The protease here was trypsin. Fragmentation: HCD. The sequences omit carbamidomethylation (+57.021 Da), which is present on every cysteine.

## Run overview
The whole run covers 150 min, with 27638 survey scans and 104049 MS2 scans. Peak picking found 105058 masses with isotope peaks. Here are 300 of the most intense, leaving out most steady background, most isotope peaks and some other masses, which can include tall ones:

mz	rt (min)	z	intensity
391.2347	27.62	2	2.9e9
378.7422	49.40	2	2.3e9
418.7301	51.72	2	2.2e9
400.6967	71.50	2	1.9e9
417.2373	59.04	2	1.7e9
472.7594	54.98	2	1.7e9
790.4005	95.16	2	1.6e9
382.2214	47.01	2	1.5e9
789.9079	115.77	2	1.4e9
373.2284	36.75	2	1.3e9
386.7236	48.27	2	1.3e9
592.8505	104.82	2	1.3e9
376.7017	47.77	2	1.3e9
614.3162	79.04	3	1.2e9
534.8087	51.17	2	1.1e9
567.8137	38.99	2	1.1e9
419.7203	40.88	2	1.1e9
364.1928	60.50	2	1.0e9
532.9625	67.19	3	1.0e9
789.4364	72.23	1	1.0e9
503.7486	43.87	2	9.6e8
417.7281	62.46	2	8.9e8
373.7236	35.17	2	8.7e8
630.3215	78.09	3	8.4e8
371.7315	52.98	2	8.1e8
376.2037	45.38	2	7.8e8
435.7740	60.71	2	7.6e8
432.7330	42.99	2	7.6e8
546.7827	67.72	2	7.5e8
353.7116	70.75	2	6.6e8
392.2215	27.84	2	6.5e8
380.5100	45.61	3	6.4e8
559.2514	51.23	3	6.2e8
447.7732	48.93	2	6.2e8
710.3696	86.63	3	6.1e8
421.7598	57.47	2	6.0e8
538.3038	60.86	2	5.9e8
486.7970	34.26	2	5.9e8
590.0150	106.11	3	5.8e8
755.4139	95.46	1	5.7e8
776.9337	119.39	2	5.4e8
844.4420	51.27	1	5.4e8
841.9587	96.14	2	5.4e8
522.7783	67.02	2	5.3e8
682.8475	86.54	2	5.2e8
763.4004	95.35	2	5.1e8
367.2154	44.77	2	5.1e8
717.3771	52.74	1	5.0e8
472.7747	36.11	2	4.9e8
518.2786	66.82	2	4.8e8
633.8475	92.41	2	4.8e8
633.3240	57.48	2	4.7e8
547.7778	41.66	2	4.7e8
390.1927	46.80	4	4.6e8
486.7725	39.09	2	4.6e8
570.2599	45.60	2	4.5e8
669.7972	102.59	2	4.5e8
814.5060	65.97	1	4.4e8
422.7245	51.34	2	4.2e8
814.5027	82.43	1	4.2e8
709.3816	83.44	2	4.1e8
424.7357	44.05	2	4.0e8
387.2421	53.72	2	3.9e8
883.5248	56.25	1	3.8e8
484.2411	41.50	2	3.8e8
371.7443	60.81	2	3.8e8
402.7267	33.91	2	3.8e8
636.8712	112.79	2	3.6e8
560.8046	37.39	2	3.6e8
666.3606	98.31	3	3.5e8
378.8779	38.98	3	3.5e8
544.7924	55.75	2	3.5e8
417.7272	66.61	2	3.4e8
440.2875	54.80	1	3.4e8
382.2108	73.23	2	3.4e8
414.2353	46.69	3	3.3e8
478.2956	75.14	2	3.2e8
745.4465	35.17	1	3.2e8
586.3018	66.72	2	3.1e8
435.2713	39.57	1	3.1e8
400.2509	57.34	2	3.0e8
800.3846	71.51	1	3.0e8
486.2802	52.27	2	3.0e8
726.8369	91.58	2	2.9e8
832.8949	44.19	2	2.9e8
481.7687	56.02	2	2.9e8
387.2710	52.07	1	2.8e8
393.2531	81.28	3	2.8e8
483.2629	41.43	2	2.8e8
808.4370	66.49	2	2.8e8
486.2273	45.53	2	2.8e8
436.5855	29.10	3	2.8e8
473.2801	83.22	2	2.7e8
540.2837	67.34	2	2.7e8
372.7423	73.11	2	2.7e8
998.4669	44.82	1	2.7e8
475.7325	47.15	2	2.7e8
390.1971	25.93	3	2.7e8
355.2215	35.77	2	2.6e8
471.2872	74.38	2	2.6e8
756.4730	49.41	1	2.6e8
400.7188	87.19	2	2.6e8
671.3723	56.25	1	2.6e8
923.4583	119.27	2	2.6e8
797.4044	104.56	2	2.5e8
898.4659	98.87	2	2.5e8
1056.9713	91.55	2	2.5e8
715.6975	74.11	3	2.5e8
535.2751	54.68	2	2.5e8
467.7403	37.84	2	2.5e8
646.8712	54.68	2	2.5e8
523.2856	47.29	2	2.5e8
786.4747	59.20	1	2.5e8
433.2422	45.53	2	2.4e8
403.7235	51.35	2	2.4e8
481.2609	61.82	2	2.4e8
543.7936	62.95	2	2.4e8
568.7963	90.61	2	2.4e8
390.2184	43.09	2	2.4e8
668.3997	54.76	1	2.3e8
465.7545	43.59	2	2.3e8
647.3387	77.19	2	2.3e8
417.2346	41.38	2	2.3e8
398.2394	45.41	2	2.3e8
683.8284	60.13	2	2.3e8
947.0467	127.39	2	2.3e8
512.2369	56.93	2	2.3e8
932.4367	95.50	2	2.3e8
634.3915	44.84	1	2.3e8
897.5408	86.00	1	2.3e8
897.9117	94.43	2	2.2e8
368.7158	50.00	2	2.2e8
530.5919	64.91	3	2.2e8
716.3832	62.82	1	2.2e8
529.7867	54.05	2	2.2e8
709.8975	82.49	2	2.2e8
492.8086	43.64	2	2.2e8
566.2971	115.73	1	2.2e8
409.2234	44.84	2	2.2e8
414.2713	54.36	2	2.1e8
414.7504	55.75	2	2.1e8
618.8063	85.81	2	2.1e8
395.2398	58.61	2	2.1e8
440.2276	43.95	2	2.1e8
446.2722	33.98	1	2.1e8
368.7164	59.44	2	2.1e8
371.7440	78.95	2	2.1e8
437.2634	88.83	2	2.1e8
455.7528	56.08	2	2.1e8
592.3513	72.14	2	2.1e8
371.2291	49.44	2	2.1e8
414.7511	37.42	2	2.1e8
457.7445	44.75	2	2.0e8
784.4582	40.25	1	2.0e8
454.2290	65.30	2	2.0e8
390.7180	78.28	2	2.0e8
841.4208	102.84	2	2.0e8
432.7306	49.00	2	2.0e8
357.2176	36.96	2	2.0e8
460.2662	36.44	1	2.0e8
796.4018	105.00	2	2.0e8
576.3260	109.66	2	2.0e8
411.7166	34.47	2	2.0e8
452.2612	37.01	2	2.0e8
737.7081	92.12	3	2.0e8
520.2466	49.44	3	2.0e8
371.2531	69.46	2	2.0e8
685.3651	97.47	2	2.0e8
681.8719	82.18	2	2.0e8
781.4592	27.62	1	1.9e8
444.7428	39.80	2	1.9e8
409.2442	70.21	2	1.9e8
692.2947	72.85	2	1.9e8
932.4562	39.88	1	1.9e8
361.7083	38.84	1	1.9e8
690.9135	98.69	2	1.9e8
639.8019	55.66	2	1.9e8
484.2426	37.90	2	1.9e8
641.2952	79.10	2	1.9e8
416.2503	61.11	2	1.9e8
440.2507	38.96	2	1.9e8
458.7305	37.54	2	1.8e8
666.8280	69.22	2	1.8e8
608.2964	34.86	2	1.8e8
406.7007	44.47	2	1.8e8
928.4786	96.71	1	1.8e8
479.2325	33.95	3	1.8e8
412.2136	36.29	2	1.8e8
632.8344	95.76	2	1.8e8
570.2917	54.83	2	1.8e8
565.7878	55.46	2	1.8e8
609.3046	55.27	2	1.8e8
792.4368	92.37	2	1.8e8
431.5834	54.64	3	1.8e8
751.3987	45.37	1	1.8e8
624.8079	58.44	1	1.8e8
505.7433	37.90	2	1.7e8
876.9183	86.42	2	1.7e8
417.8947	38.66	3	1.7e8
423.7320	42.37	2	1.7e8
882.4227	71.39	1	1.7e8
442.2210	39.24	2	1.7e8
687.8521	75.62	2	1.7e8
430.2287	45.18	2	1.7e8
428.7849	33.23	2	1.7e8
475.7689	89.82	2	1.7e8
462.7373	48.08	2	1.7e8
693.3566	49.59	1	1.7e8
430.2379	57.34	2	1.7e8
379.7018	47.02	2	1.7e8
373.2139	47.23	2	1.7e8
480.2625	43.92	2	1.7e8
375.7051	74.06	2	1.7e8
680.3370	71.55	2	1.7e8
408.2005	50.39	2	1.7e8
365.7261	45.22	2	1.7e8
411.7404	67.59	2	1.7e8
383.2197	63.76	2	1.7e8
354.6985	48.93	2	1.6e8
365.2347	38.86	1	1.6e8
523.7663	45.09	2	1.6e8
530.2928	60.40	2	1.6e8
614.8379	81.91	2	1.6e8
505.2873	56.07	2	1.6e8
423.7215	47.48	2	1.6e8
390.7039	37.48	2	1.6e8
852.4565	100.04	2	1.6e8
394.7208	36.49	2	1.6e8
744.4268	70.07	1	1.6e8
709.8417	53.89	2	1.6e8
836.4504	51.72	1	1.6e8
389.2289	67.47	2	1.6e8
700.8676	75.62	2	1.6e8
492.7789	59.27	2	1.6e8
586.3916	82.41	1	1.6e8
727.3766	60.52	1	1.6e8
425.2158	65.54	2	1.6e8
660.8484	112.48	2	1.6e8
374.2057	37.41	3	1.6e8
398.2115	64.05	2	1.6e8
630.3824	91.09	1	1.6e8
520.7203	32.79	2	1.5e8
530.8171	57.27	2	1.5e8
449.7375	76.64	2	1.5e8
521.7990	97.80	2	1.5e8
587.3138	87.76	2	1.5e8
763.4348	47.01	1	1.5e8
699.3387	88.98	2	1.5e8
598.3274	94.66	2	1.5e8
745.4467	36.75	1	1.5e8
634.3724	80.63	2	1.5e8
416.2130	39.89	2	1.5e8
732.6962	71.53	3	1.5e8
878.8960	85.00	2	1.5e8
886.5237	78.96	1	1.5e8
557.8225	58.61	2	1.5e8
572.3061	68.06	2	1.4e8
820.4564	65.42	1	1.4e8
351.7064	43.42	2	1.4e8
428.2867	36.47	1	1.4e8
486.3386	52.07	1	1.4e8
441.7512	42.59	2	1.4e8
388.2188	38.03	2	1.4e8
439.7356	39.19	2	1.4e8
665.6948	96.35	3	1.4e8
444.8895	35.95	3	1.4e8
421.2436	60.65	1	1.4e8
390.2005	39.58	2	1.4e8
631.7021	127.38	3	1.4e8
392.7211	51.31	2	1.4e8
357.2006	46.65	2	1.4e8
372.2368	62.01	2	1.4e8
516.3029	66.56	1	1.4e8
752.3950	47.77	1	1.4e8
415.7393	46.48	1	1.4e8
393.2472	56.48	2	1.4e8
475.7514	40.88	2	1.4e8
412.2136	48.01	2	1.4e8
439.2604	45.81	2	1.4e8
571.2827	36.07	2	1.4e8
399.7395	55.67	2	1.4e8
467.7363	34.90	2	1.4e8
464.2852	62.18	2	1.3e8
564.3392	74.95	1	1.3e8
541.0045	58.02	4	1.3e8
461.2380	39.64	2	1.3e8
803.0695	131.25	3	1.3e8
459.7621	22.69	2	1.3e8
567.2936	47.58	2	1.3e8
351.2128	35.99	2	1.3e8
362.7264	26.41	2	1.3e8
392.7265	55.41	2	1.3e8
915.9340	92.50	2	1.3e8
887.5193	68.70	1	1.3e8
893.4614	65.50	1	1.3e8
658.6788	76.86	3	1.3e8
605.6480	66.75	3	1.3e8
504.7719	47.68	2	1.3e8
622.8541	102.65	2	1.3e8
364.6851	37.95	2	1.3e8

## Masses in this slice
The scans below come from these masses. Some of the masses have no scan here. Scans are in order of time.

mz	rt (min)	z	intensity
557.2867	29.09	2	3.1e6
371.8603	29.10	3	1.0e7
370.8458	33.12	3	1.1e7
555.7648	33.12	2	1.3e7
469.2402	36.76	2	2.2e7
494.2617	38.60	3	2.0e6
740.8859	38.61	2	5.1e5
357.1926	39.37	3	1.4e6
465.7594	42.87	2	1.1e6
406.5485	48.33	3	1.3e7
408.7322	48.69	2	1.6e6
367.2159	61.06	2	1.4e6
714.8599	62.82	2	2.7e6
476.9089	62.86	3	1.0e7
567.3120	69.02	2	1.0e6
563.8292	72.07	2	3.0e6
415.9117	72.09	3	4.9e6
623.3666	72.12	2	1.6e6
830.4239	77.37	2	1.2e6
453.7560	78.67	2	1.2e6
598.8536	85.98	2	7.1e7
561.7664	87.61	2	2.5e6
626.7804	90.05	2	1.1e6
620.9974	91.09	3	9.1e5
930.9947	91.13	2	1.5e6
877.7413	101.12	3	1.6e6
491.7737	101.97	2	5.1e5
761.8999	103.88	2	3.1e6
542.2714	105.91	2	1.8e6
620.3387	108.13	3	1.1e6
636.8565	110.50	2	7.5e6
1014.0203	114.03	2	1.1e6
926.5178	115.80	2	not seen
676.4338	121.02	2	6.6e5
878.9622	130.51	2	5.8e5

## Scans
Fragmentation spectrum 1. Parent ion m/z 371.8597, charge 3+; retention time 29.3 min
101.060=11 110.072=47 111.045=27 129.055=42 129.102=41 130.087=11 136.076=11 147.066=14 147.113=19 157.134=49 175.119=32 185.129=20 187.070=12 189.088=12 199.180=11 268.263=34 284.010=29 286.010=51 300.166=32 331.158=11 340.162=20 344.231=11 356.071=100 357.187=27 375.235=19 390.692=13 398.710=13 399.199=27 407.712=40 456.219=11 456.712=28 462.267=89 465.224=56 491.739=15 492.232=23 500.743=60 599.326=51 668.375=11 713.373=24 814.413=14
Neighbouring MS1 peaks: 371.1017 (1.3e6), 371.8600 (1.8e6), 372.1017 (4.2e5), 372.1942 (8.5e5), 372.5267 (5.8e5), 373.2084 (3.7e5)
Fragment annotation: 110.072: Imm-H; 157.134: a2; 175.119: y1; 185.129: b2; 187.070: int. AD; 300.166: y5(2+); 357.187: y6(2+); 375.235: y3; 398.710: y7-18(2+); 399.199: y7-17(2+); 407.712: y7(2+); 456.219: y8-18(2+); 456.712: y8-17(2+); 462.267: y4; 465.224: y8(2+); 491.739: y9-18(2+); 492.232: y9-17(2+); 500.743: y9(2+); 599.326: y5; 713.373: y6; 814.413: y7
Top hit: LADTNHSLSR 0.99

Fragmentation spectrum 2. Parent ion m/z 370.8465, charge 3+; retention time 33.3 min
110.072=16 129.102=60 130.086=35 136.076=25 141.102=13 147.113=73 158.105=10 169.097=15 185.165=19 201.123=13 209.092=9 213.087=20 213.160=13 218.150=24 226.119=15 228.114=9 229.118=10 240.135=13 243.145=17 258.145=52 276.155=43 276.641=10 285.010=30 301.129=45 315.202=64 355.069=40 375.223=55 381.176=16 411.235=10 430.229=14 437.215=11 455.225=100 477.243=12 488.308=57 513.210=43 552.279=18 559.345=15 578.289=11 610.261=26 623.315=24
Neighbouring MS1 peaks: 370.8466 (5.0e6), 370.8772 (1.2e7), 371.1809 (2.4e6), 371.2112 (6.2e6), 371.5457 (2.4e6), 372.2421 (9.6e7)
Fragment annotation: 110.072: Imm-H; 129.102: y1-18; 130.086: y1-17; 136.076: Imm-Y; 147.113: y1; 158.105: y3(2+); 201.123: y2-17; 218.150: y2; 301.129: b2; 315.202: y3; 381.176: int. PDPA; 430.229: y4; 513.210: b4; 610.261: b5
Top hit: YHPDPADPAK 0.99

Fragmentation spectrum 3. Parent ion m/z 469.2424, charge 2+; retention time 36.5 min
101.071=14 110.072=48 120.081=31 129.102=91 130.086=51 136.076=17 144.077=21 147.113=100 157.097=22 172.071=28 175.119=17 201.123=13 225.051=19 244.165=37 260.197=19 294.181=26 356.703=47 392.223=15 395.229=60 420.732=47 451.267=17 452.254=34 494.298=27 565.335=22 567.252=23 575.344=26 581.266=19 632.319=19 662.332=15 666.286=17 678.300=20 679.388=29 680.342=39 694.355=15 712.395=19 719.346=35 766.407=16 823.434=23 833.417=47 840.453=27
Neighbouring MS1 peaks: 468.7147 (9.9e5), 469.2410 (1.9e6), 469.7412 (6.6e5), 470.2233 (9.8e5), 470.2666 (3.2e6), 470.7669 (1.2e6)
Fragment annotation: 120.081: Imm-F; 129.102: y1-18; 130.086: y1-17; 144.077: a2; 147.113: y1; 172.071: b2; 294.181: y2; 395.229: y3; 494.298: y4; 565.335: y5; 766.407: y7; 823.434: y8
Top hit: NGSNAVTFK 0.99

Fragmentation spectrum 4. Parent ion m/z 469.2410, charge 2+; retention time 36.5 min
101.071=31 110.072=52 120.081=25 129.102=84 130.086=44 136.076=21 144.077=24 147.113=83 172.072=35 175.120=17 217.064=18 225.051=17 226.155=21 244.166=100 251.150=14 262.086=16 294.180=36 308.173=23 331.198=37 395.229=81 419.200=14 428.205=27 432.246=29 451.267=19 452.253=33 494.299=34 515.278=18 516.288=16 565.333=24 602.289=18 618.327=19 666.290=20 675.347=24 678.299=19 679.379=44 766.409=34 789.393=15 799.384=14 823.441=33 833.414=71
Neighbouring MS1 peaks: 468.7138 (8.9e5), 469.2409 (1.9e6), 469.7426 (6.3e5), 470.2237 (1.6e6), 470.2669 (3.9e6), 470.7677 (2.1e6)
The same precursor as scan 3 and at about the same time. Recurring here: that scan's b2, y1, y2, y3, y4, y5, y7 and y8.
Fragment annotation: 120.081: Imm-F; 129.102: y1-18; 130.086: y1-17; 144.077: a2; 147.113: y1; 172.072: b2; 294.180: y2; 395.229: y3; 494.299: y4; 565.333: y5; 679.379: y6; 766.409: y7; 823.441: y8
Top hit: NGSNAVTFK 0.99

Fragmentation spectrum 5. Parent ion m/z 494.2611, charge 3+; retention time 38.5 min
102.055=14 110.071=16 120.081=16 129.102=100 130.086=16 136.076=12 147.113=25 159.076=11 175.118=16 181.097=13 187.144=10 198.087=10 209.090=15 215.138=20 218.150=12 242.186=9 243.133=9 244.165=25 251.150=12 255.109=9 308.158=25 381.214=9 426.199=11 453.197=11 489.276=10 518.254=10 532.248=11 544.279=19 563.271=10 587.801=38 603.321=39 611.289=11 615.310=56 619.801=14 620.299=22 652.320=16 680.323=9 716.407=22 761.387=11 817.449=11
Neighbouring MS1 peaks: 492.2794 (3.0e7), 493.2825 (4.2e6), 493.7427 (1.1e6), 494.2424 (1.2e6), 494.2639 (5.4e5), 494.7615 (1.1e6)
Fragment annotation: 102.055: Imm-E; 129.102: y1-18; 130.086: y1-17; 147.113: y1; 242.186: b2; 308.158: y5(2+); 453.197: int. PPEE; 518.254: y4; 611.289: y11-18(2+); 615.310: y5; 620.299: y11(2+)
Top hit: IKPPEEATPEQNK 0.90

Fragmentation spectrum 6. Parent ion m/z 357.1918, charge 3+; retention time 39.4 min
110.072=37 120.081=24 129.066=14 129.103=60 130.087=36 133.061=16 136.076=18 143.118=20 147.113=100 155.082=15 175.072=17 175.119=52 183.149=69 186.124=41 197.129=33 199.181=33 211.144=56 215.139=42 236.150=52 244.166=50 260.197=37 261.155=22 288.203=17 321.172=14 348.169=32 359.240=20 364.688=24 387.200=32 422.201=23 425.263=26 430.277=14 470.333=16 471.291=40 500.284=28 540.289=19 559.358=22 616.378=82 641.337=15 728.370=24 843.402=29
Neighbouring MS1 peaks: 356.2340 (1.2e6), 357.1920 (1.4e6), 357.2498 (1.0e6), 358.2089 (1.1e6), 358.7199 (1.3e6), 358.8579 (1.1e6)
Fragment annotation: 110.072: Imm-H; 175.119: y1; 199.181: a2; 288.203: y2; 321.172: y5(2+); 364.688: y6(2+); 422.201: y7(2+); 425.263: y3; 540.289: y4; 641.337: y5; 728.370: y6; 843.402: y7
Top hit: IIDSTDHIR 0.99

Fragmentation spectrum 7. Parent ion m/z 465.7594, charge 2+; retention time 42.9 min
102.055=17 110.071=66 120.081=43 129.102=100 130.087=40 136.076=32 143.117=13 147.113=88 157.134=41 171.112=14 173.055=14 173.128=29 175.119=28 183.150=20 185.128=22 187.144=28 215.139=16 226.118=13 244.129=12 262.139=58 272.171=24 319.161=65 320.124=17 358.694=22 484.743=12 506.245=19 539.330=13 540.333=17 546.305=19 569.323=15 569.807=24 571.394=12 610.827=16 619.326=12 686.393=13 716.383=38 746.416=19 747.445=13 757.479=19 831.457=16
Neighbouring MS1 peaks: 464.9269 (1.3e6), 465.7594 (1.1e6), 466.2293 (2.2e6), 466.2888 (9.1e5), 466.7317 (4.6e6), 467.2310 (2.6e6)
Fragment annotation: 102.055: Imm-E; 129.102: y1-18; 130.087: y1-17; 147.113: y1; 187.144: a2; 215.139: b2; 358.694: y6(2+); 506.245: y4; 619.326: y5; 716.383: y6
Top hit: ITPITEEK 0.98

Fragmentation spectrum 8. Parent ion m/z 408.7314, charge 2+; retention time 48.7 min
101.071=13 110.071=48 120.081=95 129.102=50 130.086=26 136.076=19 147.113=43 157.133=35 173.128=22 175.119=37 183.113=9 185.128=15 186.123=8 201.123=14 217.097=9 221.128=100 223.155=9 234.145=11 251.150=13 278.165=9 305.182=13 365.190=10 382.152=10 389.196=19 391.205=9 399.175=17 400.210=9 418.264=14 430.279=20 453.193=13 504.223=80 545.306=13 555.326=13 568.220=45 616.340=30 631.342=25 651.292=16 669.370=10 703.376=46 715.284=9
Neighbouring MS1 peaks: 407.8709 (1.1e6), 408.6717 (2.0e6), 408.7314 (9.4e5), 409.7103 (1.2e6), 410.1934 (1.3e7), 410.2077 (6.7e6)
Fragment annotation: 173.128: a2; 175.119: y1; 183.113: b2-18; 201.123: b2; 430.279: y4; 545.306: y5; 616.340: y6; 703.376: y7
Top hit: LSADLAAR 0.99

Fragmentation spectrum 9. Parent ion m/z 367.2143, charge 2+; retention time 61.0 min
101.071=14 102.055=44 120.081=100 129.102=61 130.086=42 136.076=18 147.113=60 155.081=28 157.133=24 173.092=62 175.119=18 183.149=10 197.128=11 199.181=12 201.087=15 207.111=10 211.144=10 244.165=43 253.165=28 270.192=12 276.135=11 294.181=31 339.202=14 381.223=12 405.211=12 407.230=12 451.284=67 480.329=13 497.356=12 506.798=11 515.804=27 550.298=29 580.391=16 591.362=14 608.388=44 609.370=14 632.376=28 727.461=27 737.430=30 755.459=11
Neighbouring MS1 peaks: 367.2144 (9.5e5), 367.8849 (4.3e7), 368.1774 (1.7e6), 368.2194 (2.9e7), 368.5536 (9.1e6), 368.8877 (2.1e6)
Fragment annotation: 120.081: Imm-F; 129.102: y1-18; 130.086: y1-17; 147.113: y1; 244.165: y2; 276.135: int. GFA; 632.376: y6
Top hit: TGFAIPK 0.95

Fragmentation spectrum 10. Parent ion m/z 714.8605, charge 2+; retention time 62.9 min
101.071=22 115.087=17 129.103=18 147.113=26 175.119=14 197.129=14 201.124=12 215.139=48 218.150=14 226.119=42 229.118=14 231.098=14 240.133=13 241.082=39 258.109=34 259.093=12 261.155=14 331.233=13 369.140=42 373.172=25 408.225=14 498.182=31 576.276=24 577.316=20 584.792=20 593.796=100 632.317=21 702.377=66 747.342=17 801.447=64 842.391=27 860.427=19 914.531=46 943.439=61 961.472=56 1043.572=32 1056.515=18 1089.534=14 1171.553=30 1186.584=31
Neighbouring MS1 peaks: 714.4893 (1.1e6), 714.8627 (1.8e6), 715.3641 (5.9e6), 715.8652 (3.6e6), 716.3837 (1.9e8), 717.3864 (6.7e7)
Fragment annotation: 101.071: Imm-Q; 129.103: y1-18; 147.113: y1; 215.139: a2; 261.155: y2; 408.225: y3; 576.276: b10-17(2+); 584.792: b10(2+); 593.796: y10(2+); 632.317: y5; 747.342: y6; 860.427: y7; 961.472: y8; 1089.534: y9; 1186.584: y10
Top hit: ELPQTLDSHFNK 0.99

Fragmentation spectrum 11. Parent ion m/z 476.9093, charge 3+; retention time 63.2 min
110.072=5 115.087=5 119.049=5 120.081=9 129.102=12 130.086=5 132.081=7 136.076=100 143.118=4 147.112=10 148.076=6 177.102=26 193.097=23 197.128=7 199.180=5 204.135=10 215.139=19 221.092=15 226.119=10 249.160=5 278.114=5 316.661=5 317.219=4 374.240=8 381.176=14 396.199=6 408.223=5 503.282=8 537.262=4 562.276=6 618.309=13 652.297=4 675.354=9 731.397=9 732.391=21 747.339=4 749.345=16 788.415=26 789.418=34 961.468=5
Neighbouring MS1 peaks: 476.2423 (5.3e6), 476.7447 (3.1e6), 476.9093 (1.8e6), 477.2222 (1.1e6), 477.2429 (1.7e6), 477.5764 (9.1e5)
The same neutral mass as scan 10, at another charge and at about the same time. Recurring here: scan 10's y1, y3, y6 and y8.
Fragment annotation: 110.072: Imm-H; 120.081: Imm-F; 129.102: y1-18; 130.086: y1-17; 147.112: y1; 215.139: a2; 316.661: y5(2+); 396.199: y10(3+); 408.223: y3; 747.339: y6; 961.468: y8
Top hit: ELPQTLDSHFNK 0.90

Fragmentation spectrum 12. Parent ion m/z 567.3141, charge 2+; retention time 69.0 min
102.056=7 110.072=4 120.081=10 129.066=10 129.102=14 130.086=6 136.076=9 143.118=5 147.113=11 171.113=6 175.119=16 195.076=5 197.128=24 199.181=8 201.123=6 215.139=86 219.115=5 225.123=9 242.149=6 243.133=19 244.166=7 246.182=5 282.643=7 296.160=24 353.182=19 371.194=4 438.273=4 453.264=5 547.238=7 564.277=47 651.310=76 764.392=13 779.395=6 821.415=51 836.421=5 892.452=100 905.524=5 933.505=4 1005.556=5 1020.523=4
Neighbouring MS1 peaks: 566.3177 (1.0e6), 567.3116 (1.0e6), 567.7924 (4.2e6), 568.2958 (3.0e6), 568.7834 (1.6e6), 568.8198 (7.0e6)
Fragment annotation: 102.056: Imm-E; 120.081: Imm-F; 129.102: y1-18; 130.086: y1-17; 147.113: y1; 199.181: a2; 244.166: y2; 438.273: b4-18; 779.395: y7; 1020.523: y9
Top hit: LLQTAFSEPK 0.75; else other 0.25

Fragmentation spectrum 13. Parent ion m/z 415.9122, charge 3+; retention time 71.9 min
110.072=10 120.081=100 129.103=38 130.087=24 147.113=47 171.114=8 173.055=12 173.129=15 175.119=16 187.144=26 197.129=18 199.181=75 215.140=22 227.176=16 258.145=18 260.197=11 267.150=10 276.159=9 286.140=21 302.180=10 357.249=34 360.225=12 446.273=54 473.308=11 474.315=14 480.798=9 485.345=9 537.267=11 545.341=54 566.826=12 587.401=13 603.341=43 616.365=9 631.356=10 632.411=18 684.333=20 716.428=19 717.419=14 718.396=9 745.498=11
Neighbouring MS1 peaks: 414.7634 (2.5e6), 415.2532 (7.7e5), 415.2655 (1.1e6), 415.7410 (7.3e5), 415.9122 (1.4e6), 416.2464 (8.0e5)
Fragment annotation: 120.081: Imm-F; 129.103: y1-18; 130.087: y1-17; 147.113: y1; 171.114: b2; 258.145: a3; 260.197: y2; 286.140: b3; 357.249: y3; 480.798: y8(2+); 485.345: y4; 566.826: y10(2+); 632.411: y5; 745.498: y6
Top hit: LGDTNLFKPIK 0.99

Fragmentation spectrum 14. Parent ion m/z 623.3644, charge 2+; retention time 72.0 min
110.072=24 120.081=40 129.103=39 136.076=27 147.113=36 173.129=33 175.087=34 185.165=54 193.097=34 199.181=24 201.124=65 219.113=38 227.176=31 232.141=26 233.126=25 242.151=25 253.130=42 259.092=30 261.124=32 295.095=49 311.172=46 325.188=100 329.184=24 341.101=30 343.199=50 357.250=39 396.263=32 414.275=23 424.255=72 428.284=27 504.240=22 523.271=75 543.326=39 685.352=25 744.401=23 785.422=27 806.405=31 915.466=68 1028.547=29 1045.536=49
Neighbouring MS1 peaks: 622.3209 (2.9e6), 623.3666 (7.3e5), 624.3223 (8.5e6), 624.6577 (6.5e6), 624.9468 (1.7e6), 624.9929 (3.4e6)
Fragment annotation: 120.081: Imm-F; 129.103: y1-18; 147.113: y1; 357.250: y3
Top hit: LGDTNLFKPIK 0.30; else other 0.70

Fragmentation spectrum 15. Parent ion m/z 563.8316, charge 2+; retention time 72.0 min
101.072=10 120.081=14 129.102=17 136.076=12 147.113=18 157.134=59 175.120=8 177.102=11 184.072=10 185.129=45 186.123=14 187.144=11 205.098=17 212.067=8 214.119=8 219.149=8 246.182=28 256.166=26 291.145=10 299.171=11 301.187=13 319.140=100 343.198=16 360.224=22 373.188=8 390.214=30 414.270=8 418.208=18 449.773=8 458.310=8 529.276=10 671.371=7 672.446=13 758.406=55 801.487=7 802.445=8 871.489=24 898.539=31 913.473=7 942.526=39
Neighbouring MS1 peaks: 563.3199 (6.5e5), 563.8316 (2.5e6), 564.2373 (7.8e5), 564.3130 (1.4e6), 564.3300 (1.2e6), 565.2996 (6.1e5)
Fragment annotation: 101.072: Imm-Q; 129.102: y1-18; 147.113: y1; 157.134: a2; 185.129: b2; 256.166: b3; 301.187: y3; 414.270: y4; 671.371: y6; 758.406: y7; 871.489: y8; 942.526: y9
Top hit: ALAISQELGPK 0.90

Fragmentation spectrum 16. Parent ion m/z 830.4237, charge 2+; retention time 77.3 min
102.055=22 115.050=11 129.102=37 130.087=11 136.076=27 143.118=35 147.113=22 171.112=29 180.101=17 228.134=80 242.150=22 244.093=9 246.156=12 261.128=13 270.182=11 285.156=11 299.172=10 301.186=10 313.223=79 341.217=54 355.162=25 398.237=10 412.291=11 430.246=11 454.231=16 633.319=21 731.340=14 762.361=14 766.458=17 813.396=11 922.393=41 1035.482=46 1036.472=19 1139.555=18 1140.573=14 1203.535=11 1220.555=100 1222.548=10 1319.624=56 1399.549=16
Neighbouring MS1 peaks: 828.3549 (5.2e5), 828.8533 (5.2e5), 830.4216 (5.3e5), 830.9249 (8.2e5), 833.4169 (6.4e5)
Fragment annotation: 102.055: Imm-E; 129.102: y1-18; 130.087: y1-17; 143.118: a2; 147.113: y1; 171.112: b2; 228.134: b3; 242.150: int. QL; 244.093: int. EN; 270.182: int. GIV; 285.156: int. VGQ; 299.172: int. GQL; 313.223: a4; 341.217: b4; 398.237: int. IVGQ; 633.319: y6; 762.361: y7; 922.393: y8; 1035.482: y9; 1203.535: y11-17; 1220.555: y11; 1319.624: y12
Top hit: VAGIVGQLCEGSENVK 0.99

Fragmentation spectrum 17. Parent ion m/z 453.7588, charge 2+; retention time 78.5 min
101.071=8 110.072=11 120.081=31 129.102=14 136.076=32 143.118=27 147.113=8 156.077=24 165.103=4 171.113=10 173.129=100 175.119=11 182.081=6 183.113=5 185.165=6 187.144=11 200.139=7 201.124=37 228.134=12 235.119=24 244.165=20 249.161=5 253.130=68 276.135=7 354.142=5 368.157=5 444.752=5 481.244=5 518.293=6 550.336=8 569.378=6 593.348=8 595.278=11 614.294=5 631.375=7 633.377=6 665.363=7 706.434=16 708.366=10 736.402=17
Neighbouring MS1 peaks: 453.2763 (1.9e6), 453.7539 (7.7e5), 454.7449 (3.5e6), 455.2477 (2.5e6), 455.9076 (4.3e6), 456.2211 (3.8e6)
Fragment annotation: 136.076: Imm-Y; 143.118: a2; 171.113: b2; 175.119: y1; 444.752: p-18(2+); 550.336: y4; 665.363: y5; 736.402: y6
Top hit: GLADVYLR 0.75; else other 0.25

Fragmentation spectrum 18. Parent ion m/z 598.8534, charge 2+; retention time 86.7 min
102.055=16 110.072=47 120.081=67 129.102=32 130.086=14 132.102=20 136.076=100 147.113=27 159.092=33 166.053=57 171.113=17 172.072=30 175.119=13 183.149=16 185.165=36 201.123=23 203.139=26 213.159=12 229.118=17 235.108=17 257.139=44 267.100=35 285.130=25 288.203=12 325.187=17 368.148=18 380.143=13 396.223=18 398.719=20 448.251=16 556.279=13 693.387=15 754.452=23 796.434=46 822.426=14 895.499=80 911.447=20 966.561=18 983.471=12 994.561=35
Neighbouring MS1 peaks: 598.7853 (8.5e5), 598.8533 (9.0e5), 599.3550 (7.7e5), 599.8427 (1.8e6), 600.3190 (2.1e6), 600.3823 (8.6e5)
Fragment annotation: none made
Top hit: no reliable match

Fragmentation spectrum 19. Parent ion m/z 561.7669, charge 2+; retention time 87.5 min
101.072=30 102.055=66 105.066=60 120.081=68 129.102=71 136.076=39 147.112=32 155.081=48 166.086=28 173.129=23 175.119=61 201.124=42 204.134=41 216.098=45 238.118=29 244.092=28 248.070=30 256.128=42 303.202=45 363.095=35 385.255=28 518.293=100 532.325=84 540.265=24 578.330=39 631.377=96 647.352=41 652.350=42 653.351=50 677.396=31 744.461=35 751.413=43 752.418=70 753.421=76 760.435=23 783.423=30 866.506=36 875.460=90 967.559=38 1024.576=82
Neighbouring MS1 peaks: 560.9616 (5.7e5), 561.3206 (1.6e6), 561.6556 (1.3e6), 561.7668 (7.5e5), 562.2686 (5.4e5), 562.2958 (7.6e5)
Fragment annotation: 120.081: Imm-F; 175.119: y1; 248.070: b2; 363.095: b3; 385.255: y3; 532.325: y4; 647.352: y5; 760.435: y6; 875.460: y7
Top hit: SCDLDFPLR 0.99

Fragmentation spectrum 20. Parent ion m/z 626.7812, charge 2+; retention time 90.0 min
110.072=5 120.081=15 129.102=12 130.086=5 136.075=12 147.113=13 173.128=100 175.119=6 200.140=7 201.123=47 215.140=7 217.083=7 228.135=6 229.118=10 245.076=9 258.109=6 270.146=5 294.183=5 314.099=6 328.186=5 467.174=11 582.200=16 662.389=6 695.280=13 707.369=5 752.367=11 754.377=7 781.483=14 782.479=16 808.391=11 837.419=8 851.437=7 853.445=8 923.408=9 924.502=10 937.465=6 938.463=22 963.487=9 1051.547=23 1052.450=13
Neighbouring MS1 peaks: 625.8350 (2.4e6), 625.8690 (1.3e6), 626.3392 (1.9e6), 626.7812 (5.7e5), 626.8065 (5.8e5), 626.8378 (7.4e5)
Fragment annotation: 129.102: y1-18; 130.086: y1-17; 147.113: y1; 173.128: a2; 201.123: b2; 217.083: int. ED-28; 229.118: int. DL; 245.076: int. ED; 467.174: y3; 582.200: y4; 695.280: y5; 923.408: y7; 1052.450: y8
Top hit: SLEDLIDCCK 0.99

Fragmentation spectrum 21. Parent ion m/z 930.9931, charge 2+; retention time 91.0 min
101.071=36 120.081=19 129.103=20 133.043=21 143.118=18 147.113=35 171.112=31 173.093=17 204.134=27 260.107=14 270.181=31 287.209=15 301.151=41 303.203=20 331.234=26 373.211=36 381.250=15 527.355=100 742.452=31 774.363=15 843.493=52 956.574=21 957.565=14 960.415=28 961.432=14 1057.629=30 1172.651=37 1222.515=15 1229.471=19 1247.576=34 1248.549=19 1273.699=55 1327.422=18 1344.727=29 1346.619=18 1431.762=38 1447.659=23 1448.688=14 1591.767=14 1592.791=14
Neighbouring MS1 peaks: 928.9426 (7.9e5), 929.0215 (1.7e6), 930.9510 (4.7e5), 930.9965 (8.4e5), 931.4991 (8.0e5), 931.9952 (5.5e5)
Fragment annotation: 101.071: Imm-Q; 129.103: y1-18; 133.043: Imm-C(cam); 143.118: a2; 147.113: y1; 171.112: b2; 173.093: int. AT; 260.107: int. VC; 270.181: b3; 331.234: y3; 381.250: int. PVAI; 527.355: y5; 742.452: y7; 843.493: y8; 956.574: y9; 1057.629: y10; 1172.651: y11; 1273.699: y12; 1344.727: y13; 1431.762: y14
Top hit: GLVCSATDTLTSQPVAIK 0.99

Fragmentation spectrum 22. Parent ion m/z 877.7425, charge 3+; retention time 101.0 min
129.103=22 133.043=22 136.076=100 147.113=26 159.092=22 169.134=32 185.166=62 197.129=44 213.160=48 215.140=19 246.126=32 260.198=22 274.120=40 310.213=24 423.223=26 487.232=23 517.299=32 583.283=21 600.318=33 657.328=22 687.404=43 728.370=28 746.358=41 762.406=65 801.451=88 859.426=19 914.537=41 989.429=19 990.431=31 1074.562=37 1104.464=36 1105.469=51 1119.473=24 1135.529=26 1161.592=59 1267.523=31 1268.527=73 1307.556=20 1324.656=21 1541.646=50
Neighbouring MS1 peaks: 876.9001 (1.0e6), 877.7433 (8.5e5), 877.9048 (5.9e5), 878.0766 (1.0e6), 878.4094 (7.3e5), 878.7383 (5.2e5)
Fragment annotation: 129.103: y1-18; 133.043: Imm-C(cam); 136.076: Imm-Y; 147.113: y1; 260.198: y2; 310.213: int. PVL; 517.299: y4; 687.404: y6; 801.451: y7; 914.537: y8; 1074.562: y9; 1161.592: y10; 1307.556: b11; 1324.656: y11
Top hit: STPVLYNCENEYSCINGIQELK 0.90

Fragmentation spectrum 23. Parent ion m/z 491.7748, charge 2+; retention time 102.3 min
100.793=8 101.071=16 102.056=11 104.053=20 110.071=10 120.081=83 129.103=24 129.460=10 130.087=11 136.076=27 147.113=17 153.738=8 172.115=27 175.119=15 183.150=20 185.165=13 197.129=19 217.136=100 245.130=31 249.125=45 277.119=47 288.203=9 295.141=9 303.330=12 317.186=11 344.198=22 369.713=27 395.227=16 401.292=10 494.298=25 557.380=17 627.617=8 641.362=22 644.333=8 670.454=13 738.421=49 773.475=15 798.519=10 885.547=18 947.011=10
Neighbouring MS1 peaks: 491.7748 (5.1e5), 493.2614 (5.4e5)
Fragment annotation: 104.053: Imm-M; 120.081: Imm-F; 129.103: y1-18; 130.087: y1-17; 147.113: y1; 217.136: a2; 245.130: b2; 249.125: int. FT; 344.198: int. PFV; 369.713: y6(2+); 395.227: y3; 494.298: y4; 641.362: y5; 738.421: y6
Top hit: MIPFVFTK 0.99

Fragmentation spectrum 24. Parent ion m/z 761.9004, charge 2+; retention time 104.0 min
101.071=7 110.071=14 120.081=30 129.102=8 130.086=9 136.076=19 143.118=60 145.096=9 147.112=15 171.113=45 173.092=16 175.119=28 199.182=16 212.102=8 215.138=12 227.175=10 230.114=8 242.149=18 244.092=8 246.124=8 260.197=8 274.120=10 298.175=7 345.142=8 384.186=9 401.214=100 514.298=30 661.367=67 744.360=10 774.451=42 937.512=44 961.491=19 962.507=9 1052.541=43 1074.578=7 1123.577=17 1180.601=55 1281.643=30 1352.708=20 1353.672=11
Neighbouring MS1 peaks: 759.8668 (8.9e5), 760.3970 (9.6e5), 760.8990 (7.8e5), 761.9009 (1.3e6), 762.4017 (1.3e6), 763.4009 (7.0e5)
Fragment annotation: 120.081: Imm-F; 136.076: Imm-Y; 143.118: a2; 145.096: int. AT-28; 171.113: b2; 173.092: int. AT; 175.119: y1; 212.102: int. ATG-18; 230.114: int. ATG; 242.149: b3; 244.092: int. GAD; 345.142: int. TGAD; 384.186: y3-17; 401.214: y3; 514.298: y4; 661.367: y5; 774.451: y6; 937.512: y7; 1052.541: y8; 1123.577: y9; 1180.601: y10; 1281.643: y11
Top hit: GIATGADYIFIPER 0.99

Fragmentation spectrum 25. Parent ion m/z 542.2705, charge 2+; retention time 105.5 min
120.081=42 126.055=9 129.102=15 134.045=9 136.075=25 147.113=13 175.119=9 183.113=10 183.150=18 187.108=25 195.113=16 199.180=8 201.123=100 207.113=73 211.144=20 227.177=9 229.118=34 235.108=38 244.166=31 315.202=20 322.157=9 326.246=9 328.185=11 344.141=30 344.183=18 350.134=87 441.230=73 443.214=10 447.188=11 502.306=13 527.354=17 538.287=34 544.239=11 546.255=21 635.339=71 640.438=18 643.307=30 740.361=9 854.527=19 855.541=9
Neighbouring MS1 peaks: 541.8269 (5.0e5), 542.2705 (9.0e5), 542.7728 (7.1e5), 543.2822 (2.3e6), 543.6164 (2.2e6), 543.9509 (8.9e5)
Fragment annotation: 120.081: Imm-F; 134.045: y1; 183.150: int. PI-28; 195.113: int. PP; 207.113: a2; 211.144: int. PI; 229.118: y2-18; 235.108: b2; 344.183: y3; 350.134: b3; 441.230: y4; 502.306: int. PPPPI; 538.287: y5; 546.255: b5; 635.339: y6; 643.307: b6; 740.361: b7
Top hit: SFDVPPPPID 0.99

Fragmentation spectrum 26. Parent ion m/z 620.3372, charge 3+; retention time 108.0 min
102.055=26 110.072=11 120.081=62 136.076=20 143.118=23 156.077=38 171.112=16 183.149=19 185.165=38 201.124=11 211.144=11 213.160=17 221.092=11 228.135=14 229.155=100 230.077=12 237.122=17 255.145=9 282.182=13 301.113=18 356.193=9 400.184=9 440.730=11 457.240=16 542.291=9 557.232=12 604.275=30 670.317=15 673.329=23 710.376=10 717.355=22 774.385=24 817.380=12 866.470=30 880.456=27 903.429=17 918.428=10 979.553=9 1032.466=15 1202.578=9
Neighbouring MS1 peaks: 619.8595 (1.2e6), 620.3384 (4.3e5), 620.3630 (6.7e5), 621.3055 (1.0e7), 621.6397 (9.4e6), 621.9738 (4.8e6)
Fragment annotation: 102.055: Imm-E; 110.072: Imm-H; 156.077: y1; 228.135: int. GGL; 440.730: y8(2+); 542.291: b6; 557.232: y5; 670.317: y6; 866.470: b9; 880.456: y8; 979.553: b10
Top hit: KEGGLGPINIPLLADTNH 0.90

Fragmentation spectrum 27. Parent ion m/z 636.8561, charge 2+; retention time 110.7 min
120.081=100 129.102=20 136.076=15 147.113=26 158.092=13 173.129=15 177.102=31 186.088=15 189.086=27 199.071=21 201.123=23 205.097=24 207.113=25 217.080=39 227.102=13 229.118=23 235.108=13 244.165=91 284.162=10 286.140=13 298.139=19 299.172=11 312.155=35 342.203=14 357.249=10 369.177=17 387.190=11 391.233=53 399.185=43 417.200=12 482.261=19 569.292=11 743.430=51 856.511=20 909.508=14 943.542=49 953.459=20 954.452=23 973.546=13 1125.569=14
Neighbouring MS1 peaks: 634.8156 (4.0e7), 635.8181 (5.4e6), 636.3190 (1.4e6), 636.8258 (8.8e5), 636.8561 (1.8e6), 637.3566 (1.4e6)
Fragment annotation: 129.102: y1-18; 147.113: y1; 173.129: int. LS-28; 189.086: a2; 199.071: b2-18; 201.123: int. LS; 217.080: b2; 229.118: int. DL; 244.165: y2; 286.140: int. IGD; 312.155: b3-18; 357.249: y3; 387.190: int. GDLT; 399.185: b4-18; 417.200: b4; 569.292: b6-18; 743.430: y7; 856.511: y8; 943.542: y9
Top hit: DTLSIGDLTIPK 0.99

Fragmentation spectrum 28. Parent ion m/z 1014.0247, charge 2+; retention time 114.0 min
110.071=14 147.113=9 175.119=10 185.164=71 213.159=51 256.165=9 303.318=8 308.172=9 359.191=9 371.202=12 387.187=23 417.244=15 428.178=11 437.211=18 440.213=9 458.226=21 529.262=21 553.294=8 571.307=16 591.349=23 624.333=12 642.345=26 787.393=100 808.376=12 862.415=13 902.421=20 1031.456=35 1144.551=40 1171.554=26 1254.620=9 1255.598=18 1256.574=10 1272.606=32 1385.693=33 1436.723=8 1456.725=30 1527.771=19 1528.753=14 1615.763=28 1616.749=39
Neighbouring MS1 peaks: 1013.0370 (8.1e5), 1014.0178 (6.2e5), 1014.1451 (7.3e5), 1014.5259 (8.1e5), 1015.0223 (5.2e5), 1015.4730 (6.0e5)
Fragment annotation: 175.119: y1; 256.165: int. ALA; 359.191: a4; 387.187: b4; 417.244: y3; 553.294: b6-18; 571.307: b6; 624.333: b7-18; 642.345: b7; 787.393: y7; 902.421: y8; 1031.456: y9; 1144.551: y10; 1272.606: y11; 1385.693: y12; 1456.725: y13; 1527.771: y14
Top hit: LSDALAALQIEDPSADELR 0.99

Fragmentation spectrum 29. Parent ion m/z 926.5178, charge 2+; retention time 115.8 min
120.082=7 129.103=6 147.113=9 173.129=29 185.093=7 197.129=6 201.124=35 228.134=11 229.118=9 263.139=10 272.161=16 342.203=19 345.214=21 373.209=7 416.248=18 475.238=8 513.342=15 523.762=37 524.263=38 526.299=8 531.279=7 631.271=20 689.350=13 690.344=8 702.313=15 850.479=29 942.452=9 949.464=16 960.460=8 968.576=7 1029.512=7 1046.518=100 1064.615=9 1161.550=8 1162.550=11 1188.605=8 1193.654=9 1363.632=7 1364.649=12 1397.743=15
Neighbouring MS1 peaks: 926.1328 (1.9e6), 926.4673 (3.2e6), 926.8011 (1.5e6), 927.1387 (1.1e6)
Fragment annotation: 120.082: Imm-F; 129.103: y1-18; 147.113: y1; 201.124: a2; 229.118: b2; 342.203: b3; 526.299: y4; 850.479: y7; 1064.615: y9; 1193.654: y10; 1397.743: y12
Top hit: LDLIGFETIPNIHELK 0.99
Probable co-eluting peptide: SLATSGDSLGAVQLLTTDPPYSADAPTK/3 at m/z 926.13, with 272.161: b3; 345.214: y3; 373.209: b4; 416.248: y4; 531.279: y5; 689.350: y7; 949.464: y9; 960.460: b11; 1046.518: y10; 1161.550: y11; 1363.632: y13

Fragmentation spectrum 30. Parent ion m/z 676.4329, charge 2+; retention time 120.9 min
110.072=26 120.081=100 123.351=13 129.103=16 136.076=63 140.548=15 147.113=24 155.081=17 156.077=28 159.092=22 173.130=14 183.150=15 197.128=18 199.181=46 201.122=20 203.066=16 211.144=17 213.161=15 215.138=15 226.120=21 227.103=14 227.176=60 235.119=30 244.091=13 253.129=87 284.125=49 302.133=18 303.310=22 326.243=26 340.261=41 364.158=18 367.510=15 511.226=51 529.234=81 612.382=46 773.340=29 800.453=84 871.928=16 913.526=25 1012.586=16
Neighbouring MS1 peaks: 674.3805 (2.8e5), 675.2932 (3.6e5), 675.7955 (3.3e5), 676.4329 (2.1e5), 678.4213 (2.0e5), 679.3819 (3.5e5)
Fragment annotation: 129.103: y1-18; 147.113: y1; 199.181: a2; 227.176: b2; 326.243: int. LLV; 340.261: b3; 800.453: y7
Top hit: LLLVLPIESNLK 0.80; else other 0.20

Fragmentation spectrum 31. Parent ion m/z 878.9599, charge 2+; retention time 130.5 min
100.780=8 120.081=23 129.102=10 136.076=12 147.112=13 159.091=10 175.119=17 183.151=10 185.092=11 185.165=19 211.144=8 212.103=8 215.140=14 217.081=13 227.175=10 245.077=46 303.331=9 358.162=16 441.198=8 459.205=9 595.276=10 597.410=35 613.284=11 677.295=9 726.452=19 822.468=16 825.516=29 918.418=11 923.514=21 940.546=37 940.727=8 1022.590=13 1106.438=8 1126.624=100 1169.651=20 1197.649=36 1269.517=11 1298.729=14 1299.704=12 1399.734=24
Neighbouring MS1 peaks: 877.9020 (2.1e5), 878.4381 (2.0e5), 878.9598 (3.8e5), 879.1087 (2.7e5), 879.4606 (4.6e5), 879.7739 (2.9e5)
Fragment annotation: 159.091: Imm-W; 175.119: y1; 183.151: int. PL-28; 211.144: int. PL; 215.140: int. IT; 217.081: a2; 227.175: int. LL; 245.077: b2; 358.162: b3; 441.198: b4-18; 459.205: b4; 597.410: y5; 613.284: b6-18; 726.452: y6; 825.516: y7; 923.514: y8-17; 940.546: y8; 1126.624: y9; 1197.649: y10
Top hit: DEITTAWDVEPLLVR 0.99

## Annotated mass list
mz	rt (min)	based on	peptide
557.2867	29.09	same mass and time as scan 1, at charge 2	LADTNHSLSR
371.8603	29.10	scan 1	LADTNHSLSR
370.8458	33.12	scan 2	YHPDPADPAK
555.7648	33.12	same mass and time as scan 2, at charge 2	YHPDPADPAK
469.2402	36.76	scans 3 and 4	NGSNAVTFK
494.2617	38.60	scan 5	IKPPEEATPEQNK
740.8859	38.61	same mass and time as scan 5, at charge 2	IKPPEEATPEQNK
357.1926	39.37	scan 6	IIDSTDHIR
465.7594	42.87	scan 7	ITPITEEK
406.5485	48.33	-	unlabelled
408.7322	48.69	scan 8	LSADLAAR
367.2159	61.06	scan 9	TGFAIPK
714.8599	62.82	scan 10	ELPQTLDSHFNK
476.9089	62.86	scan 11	ELPQTLDSHFNK
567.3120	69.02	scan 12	LLQTAFSEPK (uncertain)
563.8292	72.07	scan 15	ALAISQELGPK
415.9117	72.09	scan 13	LGDTNLFKPIK
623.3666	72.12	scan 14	LGDTNLFKPIK (only a guess)
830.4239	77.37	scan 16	VAGIVGQLCEGSENVK
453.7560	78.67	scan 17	GLADVYLR (uncertain)
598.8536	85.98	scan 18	unlabelled
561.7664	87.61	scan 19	SCDLDFPLR
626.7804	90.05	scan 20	SLEDLIDCCK
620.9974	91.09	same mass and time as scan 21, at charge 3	GLVCSATDTLTSQPVAIK
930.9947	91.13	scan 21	GLVCSATDTLTSQPVAIK
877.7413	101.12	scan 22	STPVLYNCENEYSCINGIQELK
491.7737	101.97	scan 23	MIPFVFTK
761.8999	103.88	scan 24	GIATGADYIFIPER
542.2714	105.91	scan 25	SFDVPPPPID
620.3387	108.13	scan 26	KEGGLGPINIPLLADTNH
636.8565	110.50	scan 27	DTLSIGDLTIPK
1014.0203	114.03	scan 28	LSDALAALQIEDPSADELR
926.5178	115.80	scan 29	LDLIGFETIPNIHELK
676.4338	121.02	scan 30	LLLVLPIESNLK (uncertain)
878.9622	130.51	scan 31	DEITTAWDVEPLLVR